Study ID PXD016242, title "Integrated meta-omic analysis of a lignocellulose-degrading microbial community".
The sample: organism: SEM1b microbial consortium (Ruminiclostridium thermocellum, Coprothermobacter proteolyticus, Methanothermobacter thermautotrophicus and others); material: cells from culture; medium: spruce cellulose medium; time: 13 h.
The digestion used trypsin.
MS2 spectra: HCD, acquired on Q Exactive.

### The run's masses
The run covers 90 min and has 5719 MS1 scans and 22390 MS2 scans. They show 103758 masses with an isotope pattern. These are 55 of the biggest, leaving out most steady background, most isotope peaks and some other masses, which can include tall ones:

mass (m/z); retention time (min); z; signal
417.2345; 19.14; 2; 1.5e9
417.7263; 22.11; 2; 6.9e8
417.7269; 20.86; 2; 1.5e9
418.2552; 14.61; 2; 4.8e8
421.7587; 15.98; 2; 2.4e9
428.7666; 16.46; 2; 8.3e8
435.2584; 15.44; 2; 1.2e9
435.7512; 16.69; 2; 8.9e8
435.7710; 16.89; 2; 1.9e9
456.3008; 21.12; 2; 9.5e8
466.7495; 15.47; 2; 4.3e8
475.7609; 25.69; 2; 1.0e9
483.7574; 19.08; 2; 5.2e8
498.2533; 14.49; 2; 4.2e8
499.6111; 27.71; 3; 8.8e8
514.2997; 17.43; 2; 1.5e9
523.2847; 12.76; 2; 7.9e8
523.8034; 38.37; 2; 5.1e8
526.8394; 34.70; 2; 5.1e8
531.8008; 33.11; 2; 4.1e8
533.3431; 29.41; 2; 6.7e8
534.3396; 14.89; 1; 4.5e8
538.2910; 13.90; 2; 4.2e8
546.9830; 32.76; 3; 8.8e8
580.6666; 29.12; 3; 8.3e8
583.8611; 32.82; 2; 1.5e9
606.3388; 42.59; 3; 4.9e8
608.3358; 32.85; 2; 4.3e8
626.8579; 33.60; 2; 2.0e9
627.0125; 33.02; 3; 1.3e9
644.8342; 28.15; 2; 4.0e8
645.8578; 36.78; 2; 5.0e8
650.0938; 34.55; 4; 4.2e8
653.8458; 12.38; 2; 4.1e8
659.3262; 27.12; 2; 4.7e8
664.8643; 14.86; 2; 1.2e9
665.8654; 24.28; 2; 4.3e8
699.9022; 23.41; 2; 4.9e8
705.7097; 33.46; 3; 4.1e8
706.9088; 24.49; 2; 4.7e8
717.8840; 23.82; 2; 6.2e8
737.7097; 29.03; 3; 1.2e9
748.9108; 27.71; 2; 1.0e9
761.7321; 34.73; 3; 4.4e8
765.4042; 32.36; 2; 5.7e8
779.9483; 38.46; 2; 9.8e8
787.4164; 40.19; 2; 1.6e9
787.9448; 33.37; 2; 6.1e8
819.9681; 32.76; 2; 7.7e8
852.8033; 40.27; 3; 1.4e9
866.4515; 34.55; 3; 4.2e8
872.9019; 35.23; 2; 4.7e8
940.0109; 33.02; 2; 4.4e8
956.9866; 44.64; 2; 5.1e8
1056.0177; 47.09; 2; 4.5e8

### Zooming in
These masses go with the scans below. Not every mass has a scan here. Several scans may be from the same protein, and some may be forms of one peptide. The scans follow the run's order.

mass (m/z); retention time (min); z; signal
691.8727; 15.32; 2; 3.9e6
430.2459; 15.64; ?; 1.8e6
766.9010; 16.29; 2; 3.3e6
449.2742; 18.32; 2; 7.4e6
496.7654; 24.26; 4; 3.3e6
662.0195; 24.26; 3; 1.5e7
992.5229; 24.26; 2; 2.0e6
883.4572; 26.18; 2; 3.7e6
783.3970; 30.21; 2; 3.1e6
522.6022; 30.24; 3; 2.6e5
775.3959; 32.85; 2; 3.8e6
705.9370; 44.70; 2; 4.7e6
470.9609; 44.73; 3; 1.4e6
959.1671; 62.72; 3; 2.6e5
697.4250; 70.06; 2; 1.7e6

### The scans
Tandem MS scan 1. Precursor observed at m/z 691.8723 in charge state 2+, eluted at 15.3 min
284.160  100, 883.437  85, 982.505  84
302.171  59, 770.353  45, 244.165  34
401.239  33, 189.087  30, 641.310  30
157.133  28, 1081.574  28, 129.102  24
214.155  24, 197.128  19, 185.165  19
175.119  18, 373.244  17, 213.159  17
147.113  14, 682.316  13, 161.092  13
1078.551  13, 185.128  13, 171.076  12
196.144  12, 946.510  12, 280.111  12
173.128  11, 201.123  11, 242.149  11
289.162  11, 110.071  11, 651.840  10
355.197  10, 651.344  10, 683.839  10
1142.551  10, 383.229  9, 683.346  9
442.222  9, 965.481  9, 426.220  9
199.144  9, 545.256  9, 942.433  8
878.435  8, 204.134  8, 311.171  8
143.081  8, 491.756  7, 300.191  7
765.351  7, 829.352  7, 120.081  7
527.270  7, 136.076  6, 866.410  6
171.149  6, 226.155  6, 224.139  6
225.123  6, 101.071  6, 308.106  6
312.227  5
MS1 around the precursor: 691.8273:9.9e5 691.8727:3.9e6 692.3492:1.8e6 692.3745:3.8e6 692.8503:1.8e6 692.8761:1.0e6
Ranking: {"TSLVVLENTHNR": "almost certain"}
From: Serine hydroxymethyltransferase (glyA1, B5Y6Y3, Coprothermobacter proteolyticus)
Matched peaks:
- 284.160: b3-H2O
- 883.437: y7
- 982.505: y8
- 302.171: b3
- 770.353: y6
- 401.239: b4
- 189.087: b2
- 641.310: y5
- 1081.574: y9
- 185.165: LV-CO internal
- 175.119: y1
- 373.244: a4
- 213.159: LV internal
- 161.092: a2
- 171.076: b2-H2O
- 173.128: SL-CO internal
- 201.123: SL internal
- 289.162: y2
- 110.071: imm H
- 383.229: b4-H2O
- 442.222: y7^2+
- 965.481: y8-NH3
- 426.220: y3
- 199.144: VV internal
- 491.756: y8^2+
- 300.191: SLV internal
- 527.270: y4
- 866.410: y7-NH3
- 171.149: VV-CO internal
- 312.227: LVV internal

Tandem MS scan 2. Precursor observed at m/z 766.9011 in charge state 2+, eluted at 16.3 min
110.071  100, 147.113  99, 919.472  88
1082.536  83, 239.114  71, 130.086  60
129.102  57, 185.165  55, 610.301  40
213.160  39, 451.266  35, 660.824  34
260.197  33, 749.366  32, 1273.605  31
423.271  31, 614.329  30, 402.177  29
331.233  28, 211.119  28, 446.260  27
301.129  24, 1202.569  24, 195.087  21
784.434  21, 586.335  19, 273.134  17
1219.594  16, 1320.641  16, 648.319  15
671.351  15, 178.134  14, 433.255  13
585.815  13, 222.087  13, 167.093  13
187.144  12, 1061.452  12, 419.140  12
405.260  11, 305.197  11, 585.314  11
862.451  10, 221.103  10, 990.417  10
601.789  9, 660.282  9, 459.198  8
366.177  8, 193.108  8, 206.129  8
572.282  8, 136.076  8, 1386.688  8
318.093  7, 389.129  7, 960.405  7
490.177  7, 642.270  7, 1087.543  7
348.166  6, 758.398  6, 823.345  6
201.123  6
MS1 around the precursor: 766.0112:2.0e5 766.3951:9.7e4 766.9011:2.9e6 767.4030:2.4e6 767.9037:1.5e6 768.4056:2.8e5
Ranking: unknown

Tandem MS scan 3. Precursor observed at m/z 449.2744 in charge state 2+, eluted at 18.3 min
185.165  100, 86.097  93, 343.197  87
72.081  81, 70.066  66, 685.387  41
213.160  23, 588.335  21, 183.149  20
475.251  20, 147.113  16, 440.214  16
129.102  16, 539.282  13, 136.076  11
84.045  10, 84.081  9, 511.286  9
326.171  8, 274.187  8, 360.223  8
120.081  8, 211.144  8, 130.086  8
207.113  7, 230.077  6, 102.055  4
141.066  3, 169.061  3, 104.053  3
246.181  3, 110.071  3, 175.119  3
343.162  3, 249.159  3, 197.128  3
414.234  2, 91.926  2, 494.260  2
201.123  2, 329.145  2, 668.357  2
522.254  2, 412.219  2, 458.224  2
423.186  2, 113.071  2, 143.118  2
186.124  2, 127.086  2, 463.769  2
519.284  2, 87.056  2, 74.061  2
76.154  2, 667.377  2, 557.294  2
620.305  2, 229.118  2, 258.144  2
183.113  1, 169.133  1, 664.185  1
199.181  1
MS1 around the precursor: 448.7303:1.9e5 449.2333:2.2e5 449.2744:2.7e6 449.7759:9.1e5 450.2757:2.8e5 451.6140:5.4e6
Ranking: {"VLPLDNVK": "almost certain"}
From: Serine hydroxymethyltransferase (glyA1, B5Y6Y3, Coprothermobacter proteolyticus)
Matched peaks:
- 185.165: a2
- 86.097: imm L/I
- 343.197: y6^2+
- 72.081: imm V
- 70.066: imm P
- 685.387: y6
- 213.160: b2
- 588.335: y5
- 183.149: LP-CO internal
- 475.251: y4
- 147.113: y1
- 440.214: PLDN internal
- 129.102: y1-H2O
- 539.282: PLDNV internal
- 84.081: imm K-NH3
- 326.171: PLD internal
- 360.223: y3
- 211.144: LP internal
- 130.086: y1-NH3
- 230.077: DN internal
- 246.181: y2
- 343.162: LDN internal
- 201.123: LD-CO internal
- 329.145: DNV internal
- 668.357: y6-NH3
- 458.224: y4-NH3
- 87.056: imm N
- 667.377: y6-H2O
- 229.118: LD internal

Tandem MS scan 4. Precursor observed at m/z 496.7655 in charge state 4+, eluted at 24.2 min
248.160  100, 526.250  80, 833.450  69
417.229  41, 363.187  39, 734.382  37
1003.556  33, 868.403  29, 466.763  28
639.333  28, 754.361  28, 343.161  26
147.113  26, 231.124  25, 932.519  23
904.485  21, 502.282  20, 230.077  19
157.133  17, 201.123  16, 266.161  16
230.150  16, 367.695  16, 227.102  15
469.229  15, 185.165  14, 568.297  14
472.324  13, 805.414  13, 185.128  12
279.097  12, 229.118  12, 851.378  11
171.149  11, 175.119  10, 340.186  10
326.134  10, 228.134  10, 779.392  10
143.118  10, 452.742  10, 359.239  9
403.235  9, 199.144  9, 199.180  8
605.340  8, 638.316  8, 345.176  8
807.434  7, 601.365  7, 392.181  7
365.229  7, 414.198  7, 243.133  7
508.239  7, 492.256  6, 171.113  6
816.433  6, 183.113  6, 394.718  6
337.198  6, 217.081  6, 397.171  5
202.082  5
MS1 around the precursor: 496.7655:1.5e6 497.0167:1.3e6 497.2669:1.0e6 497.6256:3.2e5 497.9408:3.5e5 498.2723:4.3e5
Ranking: {"KHPEIDIVAINDLYDTK": "almost certain"}
From: Glyceraldehyde-3-phosphate dehydrogenase (gapA, F4LQV2, Tepidanaerobacter acetatoxydans)
Matched peaks:
- 248.160: y2
- 526.250: y4
- 833.450: b7
- 417.229: b7^2+
- 363.187: y3
- 1003.556: b9
- 868.403: y7
- 466.763: b8^2+
- 639.333: y5
- 754.361: y6
- 343.161: IND internal
- 147.113: y1
- 932.519: b8
- 502.282: b9^2+
- 230.077: ND internal
- 157.133: AI-CO internal
- 201.123: ID-CO internal
- 266.161: b2
- 230.150: y2-H2O
- 227.102: PE internal
- 568.297: PEIDI internal
- 185.128: AI internal
- 279.097: YD internal
- 229.118: ID internal
- 851.378: y7-NH3
- 340.186: PEI internal
- 228.134: IN internal
- 143.118: VA-CO internal
- 605.340: b5
- 345.176: y3-H2O
- 392.181: DLY internal
- 414.198: AIND internal
- 243.133: EI internal
- 508.239: y4-H2O
- 492.256: b4
- 171.113: VA internal
- 217.081: DT internal
- 202.082: ND-CO internal

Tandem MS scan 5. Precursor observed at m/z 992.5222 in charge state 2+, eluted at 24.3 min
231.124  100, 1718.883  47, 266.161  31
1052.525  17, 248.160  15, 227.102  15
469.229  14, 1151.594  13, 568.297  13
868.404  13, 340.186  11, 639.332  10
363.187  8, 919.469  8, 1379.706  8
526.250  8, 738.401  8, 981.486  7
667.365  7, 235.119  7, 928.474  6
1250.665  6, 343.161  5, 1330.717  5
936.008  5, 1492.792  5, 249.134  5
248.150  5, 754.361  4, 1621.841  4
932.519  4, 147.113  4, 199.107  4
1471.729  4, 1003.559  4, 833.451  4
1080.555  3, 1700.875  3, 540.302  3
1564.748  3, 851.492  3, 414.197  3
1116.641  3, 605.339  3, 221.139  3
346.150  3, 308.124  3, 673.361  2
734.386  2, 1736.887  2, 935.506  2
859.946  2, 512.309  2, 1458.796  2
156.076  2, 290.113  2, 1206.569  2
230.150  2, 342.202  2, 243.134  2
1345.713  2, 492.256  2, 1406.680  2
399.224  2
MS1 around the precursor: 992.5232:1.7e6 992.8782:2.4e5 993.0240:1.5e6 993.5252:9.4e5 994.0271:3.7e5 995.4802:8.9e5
Same neutral mass as scan 4, in a different charge state and at about the same time. The peaks in common include scan 4's b9, y1, y2, y3, y4, y5, y6 and y7.
Ranking: {"KHPEIDIVAINDLYDTK": "almost certain"}
From: Glyceraldehyde-3-phosphate dehydrogenase (gapA, F4LQV2, Tepidanaerobacter acetatoxydans)
Matched peaks:
- 1718.883: y15
- 266.161: b2
- 1052.525: y9
- 248.160: y2
- 227.102: PE internal
- 1151.594: y10
- 568.297: PEIDI internal
- 868.404: y7
- 340.186: PEI internal
- 639.332: y5
- 363.187: y3
- 919.469: b16^2+
- 1379.706: y12
- 526.250: y4
- 981.486: y8
- 667.365: PEIDIV internal
- 235.119: HP internal
- 928.474: y16^2+
- 343.161: IND internal
- 1492.792: y13
- 249.134: b2-NH3
- 248.150: b2-H2O
- 754.361: y6
- 932.519: b8
- 147.113: y1
- 199.107: PE-CO internal
- 1003.559: b9
- 833.451: b7
- 1700.875: y15-H2O
- 414.197: AIND internal
- 1116.641: b10
- 605.339: b5
- 673.361: b12^2+
- 1736.887: b15
- 859.946: y15^2+
- 1458.796: b13
- 230.150: y2-H2O
- 342.202: IDI internal
- 243.134: EI internal
- 1345.713: b12
- 492.256: b4
- 399.224: DIVA internal

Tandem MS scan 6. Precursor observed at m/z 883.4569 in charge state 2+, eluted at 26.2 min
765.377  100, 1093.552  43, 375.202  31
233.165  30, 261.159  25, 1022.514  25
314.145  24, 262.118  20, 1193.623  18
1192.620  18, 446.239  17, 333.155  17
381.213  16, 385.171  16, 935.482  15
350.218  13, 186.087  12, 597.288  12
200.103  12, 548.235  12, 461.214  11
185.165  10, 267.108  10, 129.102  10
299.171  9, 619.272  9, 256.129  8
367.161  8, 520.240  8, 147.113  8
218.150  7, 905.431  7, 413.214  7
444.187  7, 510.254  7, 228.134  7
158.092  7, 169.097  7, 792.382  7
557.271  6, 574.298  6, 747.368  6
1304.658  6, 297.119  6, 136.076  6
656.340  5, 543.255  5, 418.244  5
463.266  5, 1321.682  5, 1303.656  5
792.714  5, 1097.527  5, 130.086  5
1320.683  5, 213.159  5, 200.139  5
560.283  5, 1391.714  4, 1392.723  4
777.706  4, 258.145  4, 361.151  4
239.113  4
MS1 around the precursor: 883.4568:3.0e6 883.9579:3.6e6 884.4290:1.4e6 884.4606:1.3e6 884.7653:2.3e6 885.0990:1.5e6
Ranking: {"IFNAQVASGIPASEYAK": "almost certain"}
From: Serine hydroxymethyltransferase (glyA1, B5Y6Y3, Coprothermobacter proteolyticus)
Matched peaks:
- 765.377: y7
- 1093.552: y11
- 375.202: b3
- 233.165: a2
- 261.159: b2
- 1022.514: y10
- 314.145: NAQ internal
- 262.118: FN internal
- 1193.623: y12 iso1
- 1192.620: y12
- 446.239: b4
- 333.155: FNA internal
- 381.213: y3
- 385.171: PASE internal
- 935.482: y9
- 186.087: NA internal
- 597.288: y5
- 200.103: AQ internal
- 548.235: PASEY internal
- 461.214: FNAQ internal
- 129.102: y1-H2O
- 299.171: AQV internal
- 619.272: PASEYA internal
- 256.129: PAS internal
- 147.113: y1
- 218.150: y2
- 413.214: NAQV internal
- 510.254: y4
- 228.134: QV internal
- 158.092: NA-CO internal
- 169.097: PA internal
- 557.271: b5-NH3
- 574.298: b5
- 747.368: y7-H2O
- 1304.658: y13-NH3 iso1
- 136.076: imm Y
- 656.340: b6-NH3
- 418.244: a4
- 1321.682: y13 iso1
- 1303.656: y13-NH3
- 130.086: y1-NH3
- 1320.683: y13
- 200.139: y2-H2O
- 1391.714: y14
- 1392.723: y14 iso1
- 258.145: VAS internal

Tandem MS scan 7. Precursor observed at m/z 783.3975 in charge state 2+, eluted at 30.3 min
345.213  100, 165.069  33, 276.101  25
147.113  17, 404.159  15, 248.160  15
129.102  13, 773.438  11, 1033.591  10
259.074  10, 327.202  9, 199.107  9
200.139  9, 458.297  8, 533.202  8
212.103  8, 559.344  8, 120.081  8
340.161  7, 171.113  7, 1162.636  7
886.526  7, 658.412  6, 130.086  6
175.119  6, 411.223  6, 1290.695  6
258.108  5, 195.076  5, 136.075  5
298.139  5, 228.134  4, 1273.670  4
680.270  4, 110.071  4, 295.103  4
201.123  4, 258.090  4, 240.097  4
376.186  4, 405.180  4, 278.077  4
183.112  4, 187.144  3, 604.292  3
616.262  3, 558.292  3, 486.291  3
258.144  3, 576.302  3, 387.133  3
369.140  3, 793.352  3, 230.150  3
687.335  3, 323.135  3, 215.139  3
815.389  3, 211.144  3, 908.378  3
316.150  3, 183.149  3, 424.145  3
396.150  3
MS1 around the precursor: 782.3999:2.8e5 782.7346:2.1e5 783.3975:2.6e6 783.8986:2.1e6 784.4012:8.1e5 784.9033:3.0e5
Ranking: {"M(+15.99)QQEFIDVTIPTK": "almost certain"}
From: Phenylalanine--tRNA ligase alpha subunit (pheS, F4LW88, Tepidanaerobacter acetatoxydans)
Matched peaks:
- 345.213: y3
- 276.101: b2
- 147.113: y1
- 404.159: b3
- 248.160: y2
- 129.102: y1-H2O
- 773.438: y7
- 1033.591: y9
- 259.074: b2-NH3
- 327.202: y3-H2O
- 199.107: PT internal
- 458.297: y4
- 533.202: b4
- 212.103: b2-CH4SO
- 559.344: y5
- 120.081: imm F
- 340.161: b3-CH4SO
- 171.113: PT-CO internal
- 1162.636: y10
- 886.526: y8
- 658.412: y6
- 130.086: y1-NH3
- 1290.695: y11
- 258.108: QE internal
- 298.139: DVT-H2O internal
- 1273.670: y11-NH3
- 680.270: b5
- 201.123: VT internal
- 258.090: b2-H2O
- 240.097: QE-H2O internal
- 376.186: FID internal
- 405.180: QEF internal
- 183.112: VT-H2O internal
- 187.144: TI-CO internal
- 387.133: b3-NH3
- 793.352: b6
- 230.150: y2-H2O
- 215.139: TI internal
- 211.144: IP internal
- 908.378: b7
- 316.150: DVT internal
- 183.149: IP-CO internal

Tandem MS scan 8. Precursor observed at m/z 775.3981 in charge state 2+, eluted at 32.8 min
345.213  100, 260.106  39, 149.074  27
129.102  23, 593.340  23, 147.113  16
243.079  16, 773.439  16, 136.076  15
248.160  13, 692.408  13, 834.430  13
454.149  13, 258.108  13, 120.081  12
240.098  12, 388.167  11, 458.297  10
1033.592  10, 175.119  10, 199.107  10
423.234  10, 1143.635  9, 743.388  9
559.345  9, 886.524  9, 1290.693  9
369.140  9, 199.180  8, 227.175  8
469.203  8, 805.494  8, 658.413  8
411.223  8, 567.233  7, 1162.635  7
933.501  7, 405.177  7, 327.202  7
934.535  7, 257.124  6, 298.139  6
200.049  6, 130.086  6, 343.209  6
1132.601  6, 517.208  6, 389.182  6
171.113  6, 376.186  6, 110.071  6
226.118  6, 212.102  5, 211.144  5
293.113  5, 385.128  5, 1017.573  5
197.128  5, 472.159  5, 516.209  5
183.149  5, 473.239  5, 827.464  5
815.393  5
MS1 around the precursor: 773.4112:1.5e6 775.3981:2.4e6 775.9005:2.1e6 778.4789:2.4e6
Against scan 7, the neutral mass is about 16.00 Da lighter. The peaks in common include that scan's y4, y5, y6, y7, y8, y9, y10 and y11. Shifted by that mass: that scan's b2 to 260.106, b3 to 388.167, b4 to 517.208.
Ranking: {"MQQEFIDVTIPTK": "almost certain"}
From: Phenylalanine--tRNA ligase alpha subunit (pheS, F4LW88, Tepidanaerobacter acetatoxydans)
Matched peaks:
- 345.213: y3
- 260.106: b2
- 129.102: y1-H2O
- 147.113: y1
- 243.079: b2-NH3
- 773.439: y7
- 248.160: y2
- 258.108: QE internal
- 120.081: imm F
- 240.098: QE-H2O internal
- 388.167: b3
- 458.297: y4
- 1033.592: y9
- 199.107: PT internal
- 559.345: y5
- 886.524: y8
- 1290.693: y11
- 658.413: y6
- 1162.635: y10
- 405.177: QEF internal
- 327.202: y3-H2O
- 257.124: QQ internal
- 130.086: y1-NH3
- 517.208: b4
- 171.113: PT-CO internal
- 376.186: FID internal
- 211.144: IP internal
- 183.149: IP-CO internal

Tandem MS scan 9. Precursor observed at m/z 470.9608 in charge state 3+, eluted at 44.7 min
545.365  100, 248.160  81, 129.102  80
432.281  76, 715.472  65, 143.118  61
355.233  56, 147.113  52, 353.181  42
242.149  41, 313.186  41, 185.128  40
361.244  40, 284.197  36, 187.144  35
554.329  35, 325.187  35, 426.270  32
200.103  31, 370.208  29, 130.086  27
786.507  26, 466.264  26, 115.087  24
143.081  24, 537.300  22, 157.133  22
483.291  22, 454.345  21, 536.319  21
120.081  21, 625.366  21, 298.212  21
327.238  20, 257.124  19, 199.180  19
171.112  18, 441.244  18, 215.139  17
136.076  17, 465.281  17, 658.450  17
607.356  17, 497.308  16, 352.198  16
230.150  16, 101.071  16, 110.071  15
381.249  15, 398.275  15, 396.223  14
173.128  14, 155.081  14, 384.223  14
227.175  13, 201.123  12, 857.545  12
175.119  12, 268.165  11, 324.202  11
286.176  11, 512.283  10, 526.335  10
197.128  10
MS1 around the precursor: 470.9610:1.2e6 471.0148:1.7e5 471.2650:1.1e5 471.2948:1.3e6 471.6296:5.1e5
Ranking: {"QAGILAAAGIIALTK": "almost certain"}
From: Serine hydroxymethyltransferase (glyA1, B5Y6Y3, Coprothermobacter proteolyticus)
Matched peaks:
- 545.365: y5
- 248.160: y2
- 129.102: y1-H2O
- 432.281: y4
- 715.472: y7
- 143.118: GI-CO internal
- 355.233: AGIL internal
- 147.113: y1
- 353.181: b4-NH3
- 242.149: AGI internal
- 313.186: AAGI internal
- 185.128: LA internal
- 361.244: y3
- 284.197: GIL internal
- 187.144: LT-CO internal
- 554.329: b6
- 200.103: b2
- 370.208: b4
- 130.086: y1-NH3
- 786.507: y8
- 466.264: b5-NH3
- 115.087: AA-CO internal
- 143.081: AA internal
- 537.300: b6-NH3
- 157.133: LA-CO internal
- 483.291: b5
- 536.319: b6-H2O
- 625.366: b7
- 298.212: ILA internal
- 257.124: b3
- 199.180: IL-CO internal
- 171.112: GI internal
- 215.139: LT internal
- 465.281: precursor-NH3^3+
- 658.450: y6
- 607.356: b7-H2O
- 352.198: b4-H2O
- 230.150: y2-H2O
- 101.071: a1
- 227.175: IL internal
- 857.545: y9
- 268.165: ALT-H2O internal
- 286.176: ALT internal
- 526.335: a6
- 197.128: LT-H2O internal

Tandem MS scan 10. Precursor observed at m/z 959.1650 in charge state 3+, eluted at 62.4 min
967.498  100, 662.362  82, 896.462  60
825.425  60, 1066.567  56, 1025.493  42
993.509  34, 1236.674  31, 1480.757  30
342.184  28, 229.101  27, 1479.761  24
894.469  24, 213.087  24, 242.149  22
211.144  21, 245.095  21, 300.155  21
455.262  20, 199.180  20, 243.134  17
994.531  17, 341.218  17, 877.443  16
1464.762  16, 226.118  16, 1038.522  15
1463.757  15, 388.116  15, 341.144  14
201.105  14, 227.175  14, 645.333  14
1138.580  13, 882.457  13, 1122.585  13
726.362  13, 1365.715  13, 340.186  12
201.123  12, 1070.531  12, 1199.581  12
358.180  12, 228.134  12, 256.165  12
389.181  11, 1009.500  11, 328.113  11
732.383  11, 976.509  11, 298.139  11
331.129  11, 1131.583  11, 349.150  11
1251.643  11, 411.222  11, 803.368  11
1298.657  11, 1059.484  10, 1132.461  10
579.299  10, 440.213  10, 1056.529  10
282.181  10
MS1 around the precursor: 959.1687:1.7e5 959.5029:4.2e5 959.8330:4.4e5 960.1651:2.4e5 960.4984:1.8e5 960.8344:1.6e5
Ranking: no peptide assigned

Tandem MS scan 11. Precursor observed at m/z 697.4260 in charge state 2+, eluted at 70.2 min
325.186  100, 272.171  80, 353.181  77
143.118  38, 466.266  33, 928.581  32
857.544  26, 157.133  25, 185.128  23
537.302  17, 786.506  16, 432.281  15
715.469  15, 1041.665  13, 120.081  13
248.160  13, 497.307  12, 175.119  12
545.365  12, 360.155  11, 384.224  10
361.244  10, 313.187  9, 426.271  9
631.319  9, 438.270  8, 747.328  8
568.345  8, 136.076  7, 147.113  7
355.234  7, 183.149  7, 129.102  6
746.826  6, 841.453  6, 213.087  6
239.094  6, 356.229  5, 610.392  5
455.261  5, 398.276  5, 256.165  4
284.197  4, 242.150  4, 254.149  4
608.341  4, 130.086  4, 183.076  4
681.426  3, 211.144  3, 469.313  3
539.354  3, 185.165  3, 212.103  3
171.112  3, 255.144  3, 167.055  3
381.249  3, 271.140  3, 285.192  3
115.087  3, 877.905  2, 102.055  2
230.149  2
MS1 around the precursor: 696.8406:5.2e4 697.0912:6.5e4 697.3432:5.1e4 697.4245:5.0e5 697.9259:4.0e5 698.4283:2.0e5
Compared with scan 9, this peptide measures about 17.02 Da lighter. The peaks in common include that scan's y1, y2, y3, y4, y5, y7, y8 and y9. Moved by the same mass: that scan's b2 to 183.076, b4 to 353.181, b5 to 466.266, b6 to 537.302, b7 to 608.341.
Ranking: {"(-17.03)-QAGILAAAGIIALTK": "almost certain"}
From: Serine hydroxymethyltransferase (glyA1, B5Y6Y3, Coprothermobacter proteolyticus)
Matched peaks:
- 325.186: a4
- 353.181: b4
- 466.266: b5
- 928.581: y10
- 857.544: y9
- 537.302: b6
- 786.506: y8
- 432.281: y4
- 715.469: y7
- 1041.665: y11
- 248.160: y2
- 545.365: y5
- 361.244: y3
- 313.187: AAGI internal
- 438.270: a5
- 147.113: y1
- 355.234: AGIL internal
- 129.102: y1-H2O
- 256.165: LAA internal
- 284.197: GIL internal
- 242.150: AGI internal
- 608.341: b7
- 130.086: y1-NH3
- 183.076: b2
- 212.103: a3
- 271.140: AAAG internal
- 230.149: y2-H2O

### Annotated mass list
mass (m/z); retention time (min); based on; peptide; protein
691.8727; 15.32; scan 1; TSLVVLENTHNR; glyA1
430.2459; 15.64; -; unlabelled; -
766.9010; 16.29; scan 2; unlabelled; -
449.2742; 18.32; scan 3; VLPLDNVK; glyA1
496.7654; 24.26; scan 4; KHPEIDIVAINDLYDTK; gapA
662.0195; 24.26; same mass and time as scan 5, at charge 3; KHPEIDIVAINDLYDTK; gapA
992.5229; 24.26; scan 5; KHPEIDIVAINDLYDTK; gapA
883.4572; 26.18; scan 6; IFNAQVASGIPASEYAK; glyA1
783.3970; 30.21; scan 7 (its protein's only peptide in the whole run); M(+15.99)QQEFIDVTIPTK; pheS (rests on one peptide)
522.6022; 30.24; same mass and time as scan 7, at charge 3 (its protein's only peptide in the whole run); M(+15.99)QQEFIDVTIPTK; pheS (rests on one peptide)
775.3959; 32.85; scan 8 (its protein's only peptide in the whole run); MQQEFIDVTIPTK; pheS (rests on one peptide)
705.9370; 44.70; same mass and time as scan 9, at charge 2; QAGILAAAGIIALTK; glyA1
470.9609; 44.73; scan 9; QAGILAAAGIIALTK; glyA1
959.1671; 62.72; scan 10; unlabelled; -
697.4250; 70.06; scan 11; (-17.03)-QAGILAAAGIIALTK; glyA1

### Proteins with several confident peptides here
- Scans 1, 3, 6, 9 and 11: 4 peptides of Serine hydroxymethyltransferase (glyA1, B5Y6Y3, Coprothermobacter proteolyticus). These scans cover residues 135-146, 151-158, 178-194 and 238-252 of its 347 residues.